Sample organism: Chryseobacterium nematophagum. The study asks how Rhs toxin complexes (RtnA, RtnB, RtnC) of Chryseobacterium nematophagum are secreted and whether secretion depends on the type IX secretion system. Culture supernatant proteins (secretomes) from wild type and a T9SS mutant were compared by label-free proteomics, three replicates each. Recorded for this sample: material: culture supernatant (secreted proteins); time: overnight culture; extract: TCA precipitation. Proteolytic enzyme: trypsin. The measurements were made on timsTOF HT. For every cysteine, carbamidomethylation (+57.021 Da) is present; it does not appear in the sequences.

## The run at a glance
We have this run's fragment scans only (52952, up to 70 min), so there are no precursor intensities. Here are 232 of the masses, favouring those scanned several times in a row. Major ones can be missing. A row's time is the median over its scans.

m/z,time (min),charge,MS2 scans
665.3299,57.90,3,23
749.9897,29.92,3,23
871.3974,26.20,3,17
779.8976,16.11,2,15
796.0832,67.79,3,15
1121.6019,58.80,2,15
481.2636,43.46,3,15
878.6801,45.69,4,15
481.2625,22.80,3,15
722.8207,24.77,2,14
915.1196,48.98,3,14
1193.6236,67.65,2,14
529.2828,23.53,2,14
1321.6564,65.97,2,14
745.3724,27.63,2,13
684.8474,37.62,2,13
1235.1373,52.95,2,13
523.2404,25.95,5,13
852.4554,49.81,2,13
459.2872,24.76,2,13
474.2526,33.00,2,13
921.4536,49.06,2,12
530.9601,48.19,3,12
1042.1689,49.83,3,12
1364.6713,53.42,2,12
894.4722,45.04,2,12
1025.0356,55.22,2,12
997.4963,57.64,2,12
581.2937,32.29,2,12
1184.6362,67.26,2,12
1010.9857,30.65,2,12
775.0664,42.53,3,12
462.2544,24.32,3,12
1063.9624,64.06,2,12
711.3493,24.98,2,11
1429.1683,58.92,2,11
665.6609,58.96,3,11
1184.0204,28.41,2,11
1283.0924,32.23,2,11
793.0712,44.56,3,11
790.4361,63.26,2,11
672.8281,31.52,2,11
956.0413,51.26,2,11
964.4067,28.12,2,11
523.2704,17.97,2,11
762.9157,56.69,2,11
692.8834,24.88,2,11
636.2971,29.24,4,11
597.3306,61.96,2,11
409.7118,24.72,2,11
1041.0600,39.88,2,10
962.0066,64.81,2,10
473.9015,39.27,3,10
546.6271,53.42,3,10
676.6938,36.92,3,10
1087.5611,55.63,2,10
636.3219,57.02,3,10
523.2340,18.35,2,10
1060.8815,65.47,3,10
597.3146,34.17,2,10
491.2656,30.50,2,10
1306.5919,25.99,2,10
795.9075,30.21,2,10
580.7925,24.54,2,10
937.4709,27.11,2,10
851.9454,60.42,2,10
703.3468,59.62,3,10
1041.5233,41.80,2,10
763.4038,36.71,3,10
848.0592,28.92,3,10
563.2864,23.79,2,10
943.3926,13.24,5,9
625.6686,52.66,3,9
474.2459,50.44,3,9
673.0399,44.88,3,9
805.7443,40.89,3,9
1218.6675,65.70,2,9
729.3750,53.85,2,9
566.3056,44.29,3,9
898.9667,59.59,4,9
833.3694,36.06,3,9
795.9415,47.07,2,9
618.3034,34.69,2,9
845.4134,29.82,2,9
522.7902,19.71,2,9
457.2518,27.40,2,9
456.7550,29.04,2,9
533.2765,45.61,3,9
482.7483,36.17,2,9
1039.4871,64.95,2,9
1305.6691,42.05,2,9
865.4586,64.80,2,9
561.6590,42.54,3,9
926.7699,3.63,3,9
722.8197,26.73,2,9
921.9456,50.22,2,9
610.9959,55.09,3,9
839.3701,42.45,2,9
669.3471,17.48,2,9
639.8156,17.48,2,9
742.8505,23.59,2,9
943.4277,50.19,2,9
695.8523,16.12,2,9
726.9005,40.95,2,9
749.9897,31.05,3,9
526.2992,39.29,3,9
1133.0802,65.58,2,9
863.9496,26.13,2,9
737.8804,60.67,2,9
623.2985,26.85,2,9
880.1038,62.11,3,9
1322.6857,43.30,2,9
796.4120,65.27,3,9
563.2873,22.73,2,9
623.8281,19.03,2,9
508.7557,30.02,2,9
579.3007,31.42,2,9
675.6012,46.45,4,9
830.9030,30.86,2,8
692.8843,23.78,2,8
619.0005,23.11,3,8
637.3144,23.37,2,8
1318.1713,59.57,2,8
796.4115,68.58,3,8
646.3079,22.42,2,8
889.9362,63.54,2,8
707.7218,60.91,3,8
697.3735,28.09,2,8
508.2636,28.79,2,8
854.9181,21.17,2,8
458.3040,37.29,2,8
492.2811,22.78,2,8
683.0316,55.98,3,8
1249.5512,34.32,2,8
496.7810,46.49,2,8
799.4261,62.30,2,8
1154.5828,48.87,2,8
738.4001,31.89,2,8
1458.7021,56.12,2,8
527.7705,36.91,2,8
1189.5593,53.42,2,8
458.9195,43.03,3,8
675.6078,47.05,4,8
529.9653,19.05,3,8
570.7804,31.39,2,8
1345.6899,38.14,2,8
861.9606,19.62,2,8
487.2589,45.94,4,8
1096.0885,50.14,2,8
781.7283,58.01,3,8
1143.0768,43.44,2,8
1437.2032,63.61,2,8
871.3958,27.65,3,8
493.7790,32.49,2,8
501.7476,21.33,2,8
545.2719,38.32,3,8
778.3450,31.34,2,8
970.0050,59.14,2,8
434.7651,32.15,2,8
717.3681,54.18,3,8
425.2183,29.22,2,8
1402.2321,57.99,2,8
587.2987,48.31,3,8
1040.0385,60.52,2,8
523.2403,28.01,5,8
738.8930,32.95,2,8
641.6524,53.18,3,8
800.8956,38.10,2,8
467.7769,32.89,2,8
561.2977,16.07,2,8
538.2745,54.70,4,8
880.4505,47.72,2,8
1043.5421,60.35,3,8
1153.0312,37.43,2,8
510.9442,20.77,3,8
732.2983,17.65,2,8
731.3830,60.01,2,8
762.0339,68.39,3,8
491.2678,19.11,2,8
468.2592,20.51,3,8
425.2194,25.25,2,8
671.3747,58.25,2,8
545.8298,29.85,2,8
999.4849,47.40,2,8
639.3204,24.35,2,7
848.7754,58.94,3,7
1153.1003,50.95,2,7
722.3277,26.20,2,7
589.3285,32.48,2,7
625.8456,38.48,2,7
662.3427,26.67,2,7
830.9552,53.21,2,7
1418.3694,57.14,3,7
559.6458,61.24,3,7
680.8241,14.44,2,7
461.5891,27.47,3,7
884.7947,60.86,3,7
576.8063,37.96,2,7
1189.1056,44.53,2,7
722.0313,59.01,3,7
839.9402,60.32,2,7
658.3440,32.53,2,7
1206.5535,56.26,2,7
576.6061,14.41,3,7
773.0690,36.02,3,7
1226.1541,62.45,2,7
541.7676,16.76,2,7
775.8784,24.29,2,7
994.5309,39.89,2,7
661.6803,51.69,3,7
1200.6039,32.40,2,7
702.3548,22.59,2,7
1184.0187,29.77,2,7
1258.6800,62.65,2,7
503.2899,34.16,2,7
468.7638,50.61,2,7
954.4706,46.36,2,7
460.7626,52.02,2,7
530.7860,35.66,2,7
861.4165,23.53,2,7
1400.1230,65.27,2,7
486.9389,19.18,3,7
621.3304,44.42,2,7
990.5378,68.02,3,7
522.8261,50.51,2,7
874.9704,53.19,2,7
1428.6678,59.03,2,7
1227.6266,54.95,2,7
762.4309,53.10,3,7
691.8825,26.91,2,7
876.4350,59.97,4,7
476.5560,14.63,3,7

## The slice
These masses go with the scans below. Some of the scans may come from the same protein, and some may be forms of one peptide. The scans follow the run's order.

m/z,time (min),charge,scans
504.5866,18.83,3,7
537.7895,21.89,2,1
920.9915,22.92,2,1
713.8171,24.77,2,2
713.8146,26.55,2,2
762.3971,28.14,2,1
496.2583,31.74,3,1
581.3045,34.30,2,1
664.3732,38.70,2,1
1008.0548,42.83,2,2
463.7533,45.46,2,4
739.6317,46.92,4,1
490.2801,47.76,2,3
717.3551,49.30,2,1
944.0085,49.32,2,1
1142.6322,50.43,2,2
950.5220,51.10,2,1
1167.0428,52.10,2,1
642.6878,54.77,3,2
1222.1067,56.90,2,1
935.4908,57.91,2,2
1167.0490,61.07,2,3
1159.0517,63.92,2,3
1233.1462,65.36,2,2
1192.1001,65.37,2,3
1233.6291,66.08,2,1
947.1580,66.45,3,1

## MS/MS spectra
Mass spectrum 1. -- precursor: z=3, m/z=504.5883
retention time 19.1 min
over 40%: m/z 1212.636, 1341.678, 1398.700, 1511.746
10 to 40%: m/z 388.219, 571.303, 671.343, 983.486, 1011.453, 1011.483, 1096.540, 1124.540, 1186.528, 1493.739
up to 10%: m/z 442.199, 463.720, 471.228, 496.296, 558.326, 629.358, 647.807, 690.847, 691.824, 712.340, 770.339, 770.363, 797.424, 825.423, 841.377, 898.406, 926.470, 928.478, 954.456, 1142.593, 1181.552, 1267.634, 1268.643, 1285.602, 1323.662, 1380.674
Ranking: unassigned

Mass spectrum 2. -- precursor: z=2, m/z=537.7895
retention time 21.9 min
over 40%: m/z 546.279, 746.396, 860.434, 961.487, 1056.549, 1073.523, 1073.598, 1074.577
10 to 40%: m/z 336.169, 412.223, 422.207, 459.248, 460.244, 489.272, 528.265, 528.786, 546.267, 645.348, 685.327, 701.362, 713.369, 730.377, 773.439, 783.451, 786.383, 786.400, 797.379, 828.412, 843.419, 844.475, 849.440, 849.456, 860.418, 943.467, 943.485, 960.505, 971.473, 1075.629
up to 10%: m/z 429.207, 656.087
Ranking:
1) ITNTVSHFR (99%)
Source protein: DUF72 domain-containing protein (D1631_06765, A0A3M7TG87)
Assigned peaks:
y7	860.434
precursor	1074.577
y6	746.396
y4	546.279
y8	961.487
y5	645.348
precursor-H2O++	528.786
y3	459.248
y8-H2O	943.467
y7-NH3++	422.207
y7-NH3	843.419
y4-H2O	528.265
b4-H2O	412.223

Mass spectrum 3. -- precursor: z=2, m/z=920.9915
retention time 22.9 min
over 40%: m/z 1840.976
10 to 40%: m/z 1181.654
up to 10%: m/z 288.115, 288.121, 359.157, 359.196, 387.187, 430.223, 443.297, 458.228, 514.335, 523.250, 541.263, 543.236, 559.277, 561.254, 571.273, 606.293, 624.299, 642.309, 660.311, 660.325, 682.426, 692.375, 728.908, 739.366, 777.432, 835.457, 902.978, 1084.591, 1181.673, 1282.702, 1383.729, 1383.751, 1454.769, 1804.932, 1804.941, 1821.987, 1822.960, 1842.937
Ranking:
1) TADVATTPATTEPAAPAKK (75%)
Assigned peaks:
precursor	1840.976
y12	1181.654
b7-H2O	642.309
y4	443.297
y7	682.426
y13	1282.702
b4	387.187
y15	1454.769
b5	458.228
b7	660.325
b6	559.277
b6-H2O	541.263
b3	288.121
b8-H2O	739.366
y16++	777.432
y14	1383.751
y11	1084.591
y14++	692.375
y5	514.335
a4	359.196

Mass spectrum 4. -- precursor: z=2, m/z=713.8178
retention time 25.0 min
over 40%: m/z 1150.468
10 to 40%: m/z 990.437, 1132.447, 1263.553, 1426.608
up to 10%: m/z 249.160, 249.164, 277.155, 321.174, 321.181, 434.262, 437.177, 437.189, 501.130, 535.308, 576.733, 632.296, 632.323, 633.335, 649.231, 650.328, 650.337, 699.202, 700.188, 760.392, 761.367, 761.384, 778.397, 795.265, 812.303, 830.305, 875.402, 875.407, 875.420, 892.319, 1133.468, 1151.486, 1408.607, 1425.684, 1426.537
Ranking:
1) YIEDDYNFYGK (60%)
Source protein: Efflux RND transporter periplasmic adaptor subunit (D1632_17230, A0A3M7L5Q7), if the peptide is right
Assigned peaks:
y9	1150.468
precursor	1426.608
y10	1263.553
y9-H2O	1132.447
a2	249.160
b2	277.155

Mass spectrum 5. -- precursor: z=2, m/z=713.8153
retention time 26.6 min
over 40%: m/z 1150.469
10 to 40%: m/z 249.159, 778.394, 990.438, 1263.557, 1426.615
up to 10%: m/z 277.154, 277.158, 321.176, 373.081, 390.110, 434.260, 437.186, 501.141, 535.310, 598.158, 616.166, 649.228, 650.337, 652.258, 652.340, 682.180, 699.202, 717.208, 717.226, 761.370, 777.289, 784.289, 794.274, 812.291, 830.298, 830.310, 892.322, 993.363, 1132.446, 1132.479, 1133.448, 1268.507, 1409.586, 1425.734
Ranking:
1) YIEDDYNFYGK (60%)
Source protein: Efflux RND transporter periplasmic adaptor subunit (D1632_17230, A0A3M7L5Q7), if the peptide is right
Assigned peaks:
y9	1150.469
precursor	1426.615
y10	1263.557
a2	249.159
y9-NH3	1133.448
y9-H2O	1132.446
b2	277.154

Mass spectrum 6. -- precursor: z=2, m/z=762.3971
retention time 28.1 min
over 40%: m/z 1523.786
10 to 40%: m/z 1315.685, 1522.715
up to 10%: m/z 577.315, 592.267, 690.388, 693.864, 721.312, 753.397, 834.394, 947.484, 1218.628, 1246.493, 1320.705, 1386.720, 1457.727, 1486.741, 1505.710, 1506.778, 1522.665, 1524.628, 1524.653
Ranking:
1) HAPTGIIIENSESR (99%)
Source protein: Peptide chain release factor 2 (prfB, A0A3M7THS0)
Assigned peaks:
precursor	1523.786
y12	1315.685
y8	947.484
y13	1386.720
y6	721.312
y13++	693.864
y7	834.394
b6	577.315
y5	592.267
precursor-H2O++	753.397
y11	1218.628
b7	690.388

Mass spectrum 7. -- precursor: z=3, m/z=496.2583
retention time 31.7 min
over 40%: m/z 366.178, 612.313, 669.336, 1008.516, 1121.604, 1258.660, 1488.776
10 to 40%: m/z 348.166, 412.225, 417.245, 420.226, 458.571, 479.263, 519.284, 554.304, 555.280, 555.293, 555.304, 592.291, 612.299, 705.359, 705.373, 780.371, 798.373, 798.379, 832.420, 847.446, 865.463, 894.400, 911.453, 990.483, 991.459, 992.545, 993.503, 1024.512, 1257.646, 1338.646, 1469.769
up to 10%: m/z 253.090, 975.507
Ranking:
1) IDHLPIEDHIER (99%)
Source protein: Trehalase (D1632_16385, A0A3M7L5B2)
Assigned peaks:
y8	1008.516
y9	1121.604
y5	669.336
b3	366.178
y10	1258.660
y10+++	420.226
y6	798.373
y8-H2O	990.483
y3	417.245
b4	479.263
y6-H2O	780.371
y7	911.453
int(PIEDHI)	705.359
y4	554.304
b3-H2O	348.166

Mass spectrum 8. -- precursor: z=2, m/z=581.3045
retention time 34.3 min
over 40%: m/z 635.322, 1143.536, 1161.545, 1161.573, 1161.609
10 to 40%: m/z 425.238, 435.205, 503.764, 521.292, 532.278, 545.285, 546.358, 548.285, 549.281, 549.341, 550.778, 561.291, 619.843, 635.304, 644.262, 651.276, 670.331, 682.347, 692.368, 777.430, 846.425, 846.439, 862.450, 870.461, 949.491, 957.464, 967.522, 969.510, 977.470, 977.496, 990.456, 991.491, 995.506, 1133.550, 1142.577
Ranking:
1) GLENISIGCAK (99%)
Source protein: DUF72 domain-containing protein (D1631_06765, A0A3M7TG87)
Assigned peaks:
y6	635.322
y4	435.205
y9	991.491
y8	862.450
y5	548.285

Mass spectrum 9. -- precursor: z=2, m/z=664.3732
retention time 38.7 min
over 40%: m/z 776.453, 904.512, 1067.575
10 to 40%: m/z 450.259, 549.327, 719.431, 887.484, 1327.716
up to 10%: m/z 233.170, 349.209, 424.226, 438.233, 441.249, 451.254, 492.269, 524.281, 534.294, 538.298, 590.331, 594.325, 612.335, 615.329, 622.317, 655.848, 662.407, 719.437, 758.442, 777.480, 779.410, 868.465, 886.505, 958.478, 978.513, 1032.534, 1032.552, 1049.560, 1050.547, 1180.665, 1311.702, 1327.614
Ranking:
1) FLYQGGLVTTTK (99%)
Source protein: Trehalase (D1632_16385, A0A3M7L5B2)
Assigned peaks:
y8	776.453
y10	1067.575
y9	904.512
y9-NH3	887.484
y4	450.259
y5	549.327
y7	719.431
y10-H2O	1049.560
y10-NH3	1050.547
y10++	534.294
y11	1180.665
y3	349.209
y6	662.407
y9-H2O	886.505
b3	424.226
b7	779.410
precursor-NH3++	655.848
y8-H2O	758.442

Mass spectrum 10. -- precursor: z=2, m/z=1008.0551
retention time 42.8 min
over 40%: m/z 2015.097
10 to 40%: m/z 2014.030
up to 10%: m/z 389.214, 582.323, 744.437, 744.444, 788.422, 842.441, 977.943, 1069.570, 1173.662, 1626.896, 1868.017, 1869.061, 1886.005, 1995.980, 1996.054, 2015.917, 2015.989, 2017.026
Ranking:
1) KQGIGFITTNIPNELKNQ (60%)
Source protein: Glycerophosphodiester phosphodiesterase (D1632_14830, A0A3M7L9Z6), if the peptide is right
Assigned peaks:
precursor	2015.097
y7	842.441
y3	389.214
b11	1173.662
b15	1626.896
b7	744.437
y9	1069.570

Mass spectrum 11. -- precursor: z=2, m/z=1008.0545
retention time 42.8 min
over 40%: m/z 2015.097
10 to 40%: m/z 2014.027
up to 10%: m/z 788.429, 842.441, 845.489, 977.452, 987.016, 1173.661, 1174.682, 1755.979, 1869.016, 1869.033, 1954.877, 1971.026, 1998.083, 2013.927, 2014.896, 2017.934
Ranking:
1) KQGIGFITTNIPNELKNQ (60%)
Source protein: Glycerophosphodiester phosphodiesterase (D1632_14830, A0A3M7L9Z6), if the peptide is right
Assigned peaks:
precursor	2015.097
b17	1869.016
y7	842.441
b11	1173.661
b8	845.489

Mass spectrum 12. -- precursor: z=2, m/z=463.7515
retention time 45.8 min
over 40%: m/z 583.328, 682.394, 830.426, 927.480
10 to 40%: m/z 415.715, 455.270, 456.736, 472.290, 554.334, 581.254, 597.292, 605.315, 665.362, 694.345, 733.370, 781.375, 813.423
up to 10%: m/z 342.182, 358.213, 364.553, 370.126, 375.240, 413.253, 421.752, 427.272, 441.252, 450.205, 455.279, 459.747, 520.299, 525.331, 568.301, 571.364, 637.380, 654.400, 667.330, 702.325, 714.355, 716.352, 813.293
Ranking: not identified

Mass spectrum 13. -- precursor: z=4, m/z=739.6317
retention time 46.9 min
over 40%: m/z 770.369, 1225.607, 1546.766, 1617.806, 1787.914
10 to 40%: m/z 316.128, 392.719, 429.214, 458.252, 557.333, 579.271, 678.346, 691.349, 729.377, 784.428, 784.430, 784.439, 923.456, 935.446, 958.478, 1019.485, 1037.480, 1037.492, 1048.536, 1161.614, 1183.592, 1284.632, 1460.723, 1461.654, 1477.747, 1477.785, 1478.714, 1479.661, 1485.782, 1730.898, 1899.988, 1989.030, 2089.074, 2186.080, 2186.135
Ranking:
1) IPTQSGDAPTSLGIAYVTHFDPEAKPSR (90%)
Source protein: RagB/SusD family nutrient uptake outer membrane protein (D1632_07405, A0A3M7LB72)
Assigned peaks:
y16	1787.914
y14	1617.806
b8	770.369
y13	1546.766
b13	1225.607
b11-H2O	1037.492
y11	1284.632
y15	1730.898
y10	1183.592
y7	784.430
y7++	392.719
y19	2089.074
y20+++	729.377
y20	2186.135

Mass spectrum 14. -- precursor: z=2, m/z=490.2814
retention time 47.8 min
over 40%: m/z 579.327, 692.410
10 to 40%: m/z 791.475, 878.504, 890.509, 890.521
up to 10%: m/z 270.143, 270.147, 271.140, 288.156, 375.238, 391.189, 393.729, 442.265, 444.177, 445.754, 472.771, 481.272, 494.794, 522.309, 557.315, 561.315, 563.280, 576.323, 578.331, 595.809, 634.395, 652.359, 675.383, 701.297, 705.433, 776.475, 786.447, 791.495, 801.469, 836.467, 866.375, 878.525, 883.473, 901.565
Ranking:
1) TSVLGFLSR (99%)
Source protein: RagB/SusD family nutrient uptake outer membrane protein (D1632_07405, A0A3M7LB72)
Assigned peaks:
y5	579.327
y6	692.410
y7	791.475
y8	878.504
y4	522.309
y6-NH3	675.383
y5-H2O	561.315
b3-H2O	270.143
precursor-H2O++	481.272
y3	375.238
b3	288.156

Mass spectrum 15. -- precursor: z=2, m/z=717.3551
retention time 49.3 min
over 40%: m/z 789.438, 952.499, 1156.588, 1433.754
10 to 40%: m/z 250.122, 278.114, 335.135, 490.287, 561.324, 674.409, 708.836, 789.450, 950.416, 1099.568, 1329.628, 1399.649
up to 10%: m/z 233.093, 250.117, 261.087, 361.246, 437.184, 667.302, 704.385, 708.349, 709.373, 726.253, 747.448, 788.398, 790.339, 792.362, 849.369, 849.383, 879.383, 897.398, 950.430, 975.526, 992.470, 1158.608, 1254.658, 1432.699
Ranking:
1) NYGFYDLAETIK (99%)
Source protein: Trehalase (D1632_16385, A0A3M7L5B2)
Assigned peaks:
y10	1156.588
y8	952.499
y7	789.438
y6	674.409
y9	1099.568
b3	335.135
y5	561.324
y4	490.287
precursor-NH3++	708.836
b2	278.114
y3	361.246
a2	250.117
precursor-H2O++	708.349
b2-NH3	261.087

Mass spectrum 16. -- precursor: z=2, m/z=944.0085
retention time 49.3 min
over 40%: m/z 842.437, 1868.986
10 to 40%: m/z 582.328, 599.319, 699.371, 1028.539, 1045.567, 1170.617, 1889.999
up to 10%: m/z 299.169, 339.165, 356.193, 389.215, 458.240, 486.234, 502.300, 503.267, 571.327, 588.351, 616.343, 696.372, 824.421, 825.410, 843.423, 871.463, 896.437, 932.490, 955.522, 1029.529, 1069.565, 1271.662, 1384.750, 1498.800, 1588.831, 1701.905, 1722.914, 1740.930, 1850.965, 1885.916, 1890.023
Ranking:
1) QGIGFITTNIPNELKNQ (99%)
Source protein: Glycerophosphodiester phosphodiesterase (D1632_14830, A0A3M7L9Z6)
Assigned peaks:
y7	842.437
b10	1045.567
b10-NH3	1028.539
b6-NH3	599.319
int(PNELK)	582.328
y10	1170.617
y3	389.215
y11	1271.662
b5-NH3	486.234
y7-H2O	824.421
y14	1588.831
b6	616.343
b16	1740.930
y9	1069.565
y4	502.300
y8	955.522
y7-NH3	825.410
b4-NH3	339.165
b9	932.490
y16-NH3++	871.463
b16-H2O	1722.914
a6	588.351
b3	299.169
y12	1384.750
int(PNELKN)	696.372
b14	1498.800
b4	356.193
b5	503.267
y15	1701.905

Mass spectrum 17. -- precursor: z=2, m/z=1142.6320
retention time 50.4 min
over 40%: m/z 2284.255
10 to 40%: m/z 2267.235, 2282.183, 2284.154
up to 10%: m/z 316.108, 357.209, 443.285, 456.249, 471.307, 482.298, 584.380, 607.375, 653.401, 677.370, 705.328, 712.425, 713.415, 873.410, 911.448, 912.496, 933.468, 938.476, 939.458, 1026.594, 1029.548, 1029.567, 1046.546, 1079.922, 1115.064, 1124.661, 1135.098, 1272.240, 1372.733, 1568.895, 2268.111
Ranking:
1) IIKDLEEALVNINTTNATVGR (90%)
Source protein: RagB/SusD family nutrient uptake outer membrane protein (D1632_07405, A0A3M7LB72)
Assigned peaks:
y9	933.468
y13	1372.733
b8	912.496
b6	712.425
y19++	1029.548
b10	1124.661
y10	1046.546

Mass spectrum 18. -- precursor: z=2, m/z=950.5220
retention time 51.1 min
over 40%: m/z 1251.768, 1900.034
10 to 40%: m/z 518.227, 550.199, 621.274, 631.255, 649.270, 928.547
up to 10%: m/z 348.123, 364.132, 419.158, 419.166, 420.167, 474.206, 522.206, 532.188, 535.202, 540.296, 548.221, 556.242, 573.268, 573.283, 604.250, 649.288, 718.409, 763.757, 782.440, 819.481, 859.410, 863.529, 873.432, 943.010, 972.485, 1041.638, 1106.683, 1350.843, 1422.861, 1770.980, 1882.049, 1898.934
Ranking:
1) MMTDAVPLLPISEINKK (90%)
Source protein: Trehalase (D1632_16385, A0A3M7L5B2)
Assigned peaks:
precursor	1900.034
y11	1251.768
b6	649.270
y8	928.547
b5	550.199
a6	621.274
b6-H2O	631.255
b9	972.485
b5-H2O	532.188
y12	1350.843
y6	718.409
int(MTDA)	419.158
y9	1041.638
b3	364.132
int(MTD)	348.123
b8	859.410
y15++	819.481
a5	522.206

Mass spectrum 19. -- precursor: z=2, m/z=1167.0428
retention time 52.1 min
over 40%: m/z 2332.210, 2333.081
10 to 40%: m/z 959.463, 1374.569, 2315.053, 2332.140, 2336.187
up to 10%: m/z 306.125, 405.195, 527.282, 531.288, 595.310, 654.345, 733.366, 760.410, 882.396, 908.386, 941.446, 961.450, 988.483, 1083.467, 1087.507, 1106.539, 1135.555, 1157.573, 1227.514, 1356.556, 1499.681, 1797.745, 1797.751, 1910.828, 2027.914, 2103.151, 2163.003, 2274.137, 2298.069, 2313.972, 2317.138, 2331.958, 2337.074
Ranking:
1) YFNELTNMAM[+15.9949]LTEEVGEVAR (30%)
2) YFNELTNM[+15.9949]AMLTEEVGEVAR (30%)
Same sequence; the site is what is uncertain.
Source protein: Pyrophosphatase (D1632_18050, A0A3M7L7M6), if the peptide is right
Assigned peaks (first sequence):
precursor	2333.081
y5	531.288
b7	882.396

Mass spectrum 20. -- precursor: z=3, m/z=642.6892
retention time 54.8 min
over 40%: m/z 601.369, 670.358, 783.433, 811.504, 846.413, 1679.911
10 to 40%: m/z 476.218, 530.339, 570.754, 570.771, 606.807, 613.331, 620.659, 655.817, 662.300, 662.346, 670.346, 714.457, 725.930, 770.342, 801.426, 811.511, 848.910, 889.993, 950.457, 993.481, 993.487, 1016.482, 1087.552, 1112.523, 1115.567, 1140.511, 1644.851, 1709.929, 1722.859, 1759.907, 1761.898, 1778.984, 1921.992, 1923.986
Ranking:
1) FVNDWPKEVPLAIELR (99%)
Source protein: DUF72 domain-containing protein (D1631_06765, A0A3M7TG87)
Assigned peaks:
y14	1679.911
y7	811.504
y5	601.369
y13++	783.433
y15	1778.984
y6	714.457
b5	662.300
b9	1115.567
y4	530.339
b8	1016.482
y12++	725.930
y15++	889.993
b10++	606.807
b4	476.218
Likely co-fragmented peptide: YDNRPSLFM[+15.9949]LGVGYKF (3+, m/z 641.65): y6 670.358, b7 846.413, b8 993.481, b9 1140.511, y14 1644.851

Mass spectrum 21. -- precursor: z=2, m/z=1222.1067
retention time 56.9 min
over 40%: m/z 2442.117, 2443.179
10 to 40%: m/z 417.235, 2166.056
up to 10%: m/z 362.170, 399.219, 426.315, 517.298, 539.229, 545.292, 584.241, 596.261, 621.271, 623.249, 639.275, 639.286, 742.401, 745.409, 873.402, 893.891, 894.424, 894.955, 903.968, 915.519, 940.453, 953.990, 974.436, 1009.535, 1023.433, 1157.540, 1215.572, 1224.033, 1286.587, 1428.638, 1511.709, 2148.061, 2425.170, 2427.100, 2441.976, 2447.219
Ranking:
1) YNPYTPGTETGAALLNAIYEER (60%)
Source protein: RagB/SusD family nutrient uptake outer membrane protein (D1632_07405, A0A3M7LB72), if the peptide is right
Assigned peaks:
y20	2166.056
b5	639.275
y4	596.261
y7	894.424
y20-H2O	2148.061
b9	1023.433

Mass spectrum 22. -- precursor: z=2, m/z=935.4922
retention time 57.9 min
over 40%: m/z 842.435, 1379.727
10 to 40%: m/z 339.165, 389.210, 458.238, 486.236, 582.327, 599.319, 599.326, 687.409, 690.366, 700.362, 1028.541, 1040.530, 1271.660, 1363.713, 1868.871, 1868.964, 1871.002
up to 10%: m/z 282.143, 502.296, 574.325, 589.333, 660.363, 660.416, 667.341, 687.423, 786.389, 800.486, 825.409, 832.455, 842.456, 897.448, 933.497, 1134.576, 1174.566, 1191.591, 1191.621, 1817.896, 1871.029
Relative to scan 16, this peptide measures about 17.03 Da lighter. The peaks in common include scan 16's y3, y4, y7 and y11. Moved by the same mass: that scan's b3 to 282.143, b4 to 339.165, b5 to 486.236, b6 to 599.319, b10 to 1028.541.
Ranking:
1) [-17.0265]-QGIGFITTNIPNELKNQ (99%)
Source protein: Glycerophosphodiester phosphodiesterase (D1632_14830, A0A3M7L9Z6)
Assigned peaks:
y7	842.435
b10	1028.541
b5	486.236
b6	599.319
b7	700.362
a5	458.238
y11	1271.660
b4	339.165
int(PNELK)	582.327
y3	389.210
y7-NH3	825.409
b9-H2O	897.448
b3	282.143
y15-H2O++	842.456
y4	502.296
Likely co-fragmented peptide: FAEILLINAEAANELGNSTTAATNLNK (3+, m/z 935.16): b5 574.325, y5 589.333, y6 660.363, b6 687.409, b7 800.486, y8 832.455, y9 933.497, y11 1134.576, y12 1191.591

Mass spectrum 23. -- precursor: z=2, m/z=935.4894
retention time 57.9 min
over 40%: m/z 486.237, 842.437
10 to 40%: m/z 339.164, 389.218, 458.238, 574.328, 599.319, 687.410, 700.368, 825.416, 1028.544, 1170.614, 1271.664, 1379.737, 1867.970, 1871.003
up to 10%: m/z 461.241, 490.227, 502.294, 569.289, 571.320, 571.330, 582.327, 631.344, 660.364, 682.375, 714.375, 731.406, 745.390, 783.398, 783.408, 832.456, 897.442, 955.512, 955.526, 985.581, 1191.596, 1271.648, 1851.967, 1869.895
Same precursor as scan 22 and at about the same time. Shared peaks include that scan's b5, b6, b7, b10, y3, y4, y7 and y11.
Ranking:
1) [-17.0265]-QGIGFITTNIPNELKNQ (99%)
Source protein: Glycerophosphodiester phosphodiesterase (D1632_14830, A0A3M7L9Z6)
Assigned peaks:
y7	842.437
b5	486.237
b6	599.319
b7	700.368
b10	1028.544
a5	458.238
y7-NH3	825.416
b4	339.164
y11	1271.664
y10	1170.614
y3	389.218
y6	745.390
int(PNELK)	582.327
y8	955.526
y4	502.294
b8-H2O	783.408
y5	631.344
b9-H2O	897.442
Likely co-fragmented peptide: FAEILLINAEAANELGNSTTAATNLNK (3+, m/z 935.16): b4 461.241, b5 574.328, b6 687.410, y7 731.406, y8 832.456, b9 985.581, y12 1191.596

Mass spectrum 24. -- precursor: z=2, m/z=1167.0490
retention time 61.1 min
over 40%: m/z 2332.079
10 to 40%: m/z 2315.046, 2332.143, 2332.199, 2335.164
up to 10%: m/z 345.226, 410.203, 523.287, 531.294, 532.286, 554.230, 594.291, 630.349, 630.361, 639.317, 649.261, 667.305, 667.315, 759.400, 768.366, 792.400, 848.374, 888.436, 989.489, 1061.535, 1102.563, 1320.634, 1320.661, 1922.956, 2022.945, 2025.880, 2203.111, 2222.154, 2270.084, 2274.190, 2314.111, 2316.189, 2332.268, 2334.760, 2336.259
Ranking:
1) YFNELTNMAM[+15.9949]LTEEVGEVAR (80%)
2) YFNELTNM[+15.9949]AMLTEEVGEVAR (10%)
Same sequence; the site is what is uncertain.
Source protein: Pyrophosphatase (D1632_18050, A0A3M7L7M6)
Assigned peaks (first sequence):
y5	531.294
y12	1320.634
y8	888.436
b4	554.230
y10	1102.563
y7	759.400
y18	2022.945
y9	989.489
y3	345.226
a5	639.317
y6	630.361
b6	768.366
b5	667.305

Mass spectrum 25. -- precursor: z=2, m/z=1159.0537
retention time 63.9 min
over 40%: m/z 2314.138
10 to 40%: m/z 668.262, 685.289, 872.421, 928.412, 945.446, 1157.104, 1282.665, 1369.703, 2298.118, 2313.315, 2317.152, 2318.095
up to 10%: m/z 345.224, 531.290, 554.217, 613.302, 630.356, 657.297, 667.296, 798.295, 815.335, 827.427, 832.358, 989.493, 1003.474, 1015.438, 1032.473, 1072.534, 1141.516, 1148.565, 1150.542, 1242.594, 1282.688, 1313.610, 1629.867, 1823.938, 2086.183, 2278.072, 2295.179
Ranking:
1) YFNELTNMAMLTEEVGEVAR (90%)
Source protein: Pyrophosphatase (D1632_18050, A0A3M7L7M6)
Assigned peaks:
y9	989.493
y5	531.290
y6	630.356
precursor-NH3++	1150.542
y3	345.224
b5	667.296
b4	554.217

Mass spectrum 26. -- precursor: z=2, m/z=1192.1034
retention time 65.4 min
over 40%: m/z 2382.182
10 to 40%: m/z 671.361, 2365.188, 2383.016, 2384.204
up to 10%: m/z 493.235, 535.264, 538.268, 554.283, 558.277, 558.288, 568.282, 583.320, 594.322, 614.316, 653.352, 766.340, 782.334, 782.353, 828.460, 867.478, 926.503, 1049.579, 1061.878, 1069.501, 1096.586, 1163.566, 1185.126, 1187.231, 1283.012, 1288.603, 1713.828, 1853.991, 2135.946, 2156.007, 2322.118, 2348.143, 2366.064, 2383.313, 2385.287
Ranking:
1) LIDVTEPVTQFATSVMNFNEK (90%)
Source protein: DUF72 domain-containing protein (D1631_06765, A0A3M7TG87)
Assigned peaks:
b6	671.361
y6	782.353
b6-H2O	653.352
b8	867.478
b10	1096.586
y9	1069.501

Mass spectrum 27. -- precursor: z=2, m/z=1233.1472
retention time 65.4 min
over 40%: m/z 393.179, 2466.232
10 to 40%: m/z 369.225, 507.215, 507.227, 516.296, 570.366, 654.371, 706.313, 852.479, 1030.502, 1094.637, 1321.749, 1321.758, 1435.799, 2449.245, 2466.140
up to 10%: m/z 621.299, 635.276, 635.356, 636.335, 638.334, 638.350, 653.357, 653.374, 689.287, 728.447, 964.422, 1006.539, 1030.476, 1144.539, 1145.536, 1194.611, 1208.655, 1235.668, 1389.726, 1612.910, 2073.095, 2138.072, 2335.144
Ranking:
1) FVLPIPQDAINLNPNIAQNPNY (90%)
Source protein: RagB/SusD family nutrient uptake outer membrane protein (D1632_07405, A0A3M7LB72)
Assigned peaks:
y3	393.179
y9	1030.502
y6	706.313
b5	570.366
y4	507.215
b13	1435.799
b12	1321.749
b10	1094.637
b19	2073.095
y10 isotope	1145.536
b11	1208.655
y5	635.276
y10	1144.539
y6-NH3	689.287

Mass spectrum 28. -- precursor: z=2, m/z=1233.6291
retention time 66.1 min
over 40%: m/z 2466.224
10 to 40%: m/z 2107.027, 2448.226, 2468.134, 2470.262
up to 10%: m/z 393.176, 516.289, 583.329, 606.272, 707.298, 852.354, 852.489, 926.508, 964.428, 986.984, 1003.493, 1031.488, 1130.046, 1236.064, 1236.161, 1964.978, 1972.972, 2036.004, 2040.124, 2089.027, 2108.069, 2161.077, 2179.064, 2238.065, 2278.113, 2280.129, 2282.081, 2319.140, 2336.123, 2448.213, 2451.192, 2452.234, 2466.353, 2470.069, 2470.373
Ranking:
1) FVLPIPQDAINLNPNIAQ[+0.9840]NPNY (30%)
2) FVLPIPQDAINLNPNIAQN[+0.9840]PNY (25%)
Same sequence; the site is what is uncertain.
Source protein: RagB/SusD family nutrient uptake outer membrane protein (D1632_07405, A0A3M7LB72), if the peptide is right
Assigned peaks (first sequence):
y19	2107.027
y9	1031.488
y3	393.176
y6	707.298
y19-H2O	2089.027

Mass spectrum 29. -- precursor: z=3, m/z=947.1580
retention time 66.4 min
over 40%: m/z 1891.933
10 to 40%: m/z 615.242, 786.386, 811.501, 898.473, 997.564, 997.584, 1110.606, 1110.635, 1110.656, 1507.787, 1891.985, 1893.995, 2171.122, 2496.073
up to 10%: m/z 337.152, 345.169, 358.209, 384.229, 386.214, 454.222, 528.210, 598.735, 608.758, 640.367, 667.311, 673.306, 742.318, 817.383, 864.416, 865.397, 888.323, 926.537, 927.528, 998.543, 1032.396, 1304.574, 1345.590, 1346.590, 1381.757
Ranking:
1) GSGYYSGDTGSSIILGDVLADNLILNPK (90%)
Source protein: RagB/SusD family nutrient uptake outer membrane protein (D1632_07405, A0A3M7LB72)
Assigned peaks:
y10	1110.656
y9	997.564
y7	811.501
b6	615.242
b14 isotope	1346.590
y13	1381.757
b5	528.210
y8	926.537
b9	888.323
y3	358.209
b11	1032.396
b14	1345.590

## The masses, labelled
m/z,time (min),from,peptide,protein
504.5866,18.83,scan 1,unknown,-
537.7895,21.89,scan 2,ITNTVSHFR,DUF72 domain-containing protein (A0A3M7TG87)
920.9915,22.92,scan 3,TADVATTPATTEPAAPAKK (uncertain),-
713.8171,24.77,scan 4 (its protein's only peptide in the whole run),YIEDDYNFYGK (uncertain),"Efflux RND transporter periplasmic adaptor subunit (A0A3M7L5Q7), if the peptide is right (rests on one peptide)"
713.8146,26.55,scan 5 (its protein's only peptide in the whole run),YIEDDYNFYGK (uncertain),"Efflux RND transporter periplasmic adaptor subunit (A0A3M7L5Q7), if the peptide is right (rests on one peptide)"
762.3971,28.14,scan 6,HAPTGIIIENSESR,prfB
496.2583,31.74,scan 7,IDHLPIEDHIER,Trehalase (A0A3M7L5B2)
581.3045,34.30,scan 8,GLENISIGCAK,DUF72 domain-containing protein (A0A3M7TG87)
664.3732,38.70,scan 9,FLYQGGLVTTTK,Trehalase (A0A3M7L5B2)
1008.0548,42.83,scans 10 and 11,KQGIGFITTNIPNELKNQ (uncertain),"Glycerophosphodiester phosphodiesterase (A0A3M7L9Z6), if the peptide is right"
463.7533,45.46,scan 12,unknown,-
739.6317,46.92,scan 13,IPTQSGDAPTSLGIAYVTHFDPEAKPSR,RagB/SusD family nutrient uptake outer membrane protein (A0A3M7LB72)
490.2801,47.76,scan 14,TSVLGFLSR,RagB/SusD family nutrient uptake outer membrane protein (A0A3M7LB72)
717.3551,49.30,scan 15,NYGFYDLAETIK,Trehalase (A0A3M7L5B2)
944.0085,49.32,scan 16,QGIGFITTNIPNELKNQ,Glycerophosphodiester phosphodiesterase (A0A3M7L9Z6)
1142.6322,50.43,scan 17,IIKDLEEALVNINTTNATVGR,RagB/SusD family nutrient uptake outer membrane protein (A0A3M7LB72)
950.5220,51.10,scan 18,MMTDAVPLLPISEINKK,Trehalase (A0A3M7L5B2)
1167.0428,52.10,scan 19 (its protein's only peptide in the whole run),YFNELTNMAM[+15.9949]LTEEVGEVAR (only a guess),"Pyrophosphatase (A0A3M7L7M6), if the peptide is right (rests on one peptide)"
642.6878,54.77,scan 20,FVNDWPKEVPLAIELR,DUF72 domain-containing protein (A0A3M7TG87)
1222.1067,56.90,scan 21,YNPYTPGTETGAALLNAIYEER (uncertain),"RagB/SusD family nutrient uptake outer membrane protein (A0A3M7LB72), if the peptide is right"
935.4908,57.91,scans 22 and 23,[-17.0265]-QGIGFITTNIPNELKNQ,Glycerophosphodiester phosphodiesterase (A0A3M7L9Z6)
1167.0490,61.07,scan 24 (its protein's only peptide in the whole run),YFNELTNMAM[+15.9949]LTEEVGEVAR (site uncertain),Pyrophosphatase (A0A3M7L7M6) (rests on one peptide)
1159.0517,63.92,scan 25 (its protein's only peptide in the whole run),YFNELTNMAMLTEEVGEVAR,Pyrophosphatase (A0A3M7L7M6) (rests on one peptide)
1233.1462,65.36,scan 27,FVLPIPQDAINLNPNIAQNPNY,RagB/SusD family nutrient uptake outer membrane protein (A0A3M7LB72)
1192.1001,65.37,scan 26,LIDVTEPVTQFATSVMNFNEK,DUF72 domain-containing protein (A0A3M7TG87)
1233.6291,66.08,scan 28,FVLPIPQDAINLNPNIAQ[+0.9840]NPNY (only a guess),"RagB/SusD family nutrient uptake outer membrane protein (A0A3M7LB72), if the peptide is right"
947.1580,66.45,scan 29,GSGYYSGDTGSSIILGDVLADNLILNPK,RagB/SusD family nutrient uptake outer membrane protein (A0A3M7LB72)

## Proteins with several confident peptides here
- Scans 2, 8, 20 and 26: 4 peptides of DUF72 domain-containing protein (D1631_06765, A0A3M7TG87). These scans cover residues 33-43, 103-111, 113-133 and 156-171 of its 296 residues.
- Scans 7, 9, 15 and 18: 4 peptides of Trehalase (D1632_16385, A0A3M7L5B2). These scans cover residues 28-44, 76-87, 392-403 and 428-439 of its 493 residues.
- Scans 13, 14, 17, 27 and 29: 5 peptides of RagB/SusD family nutrient uptake outer membrane protein (D1632_07405, A0A3M7LB72). These scans cover residues 58-85, 160-187, 198-218, 222-230 and 469-490 of its 490 residues. Scans 21 and 28 may belong here too.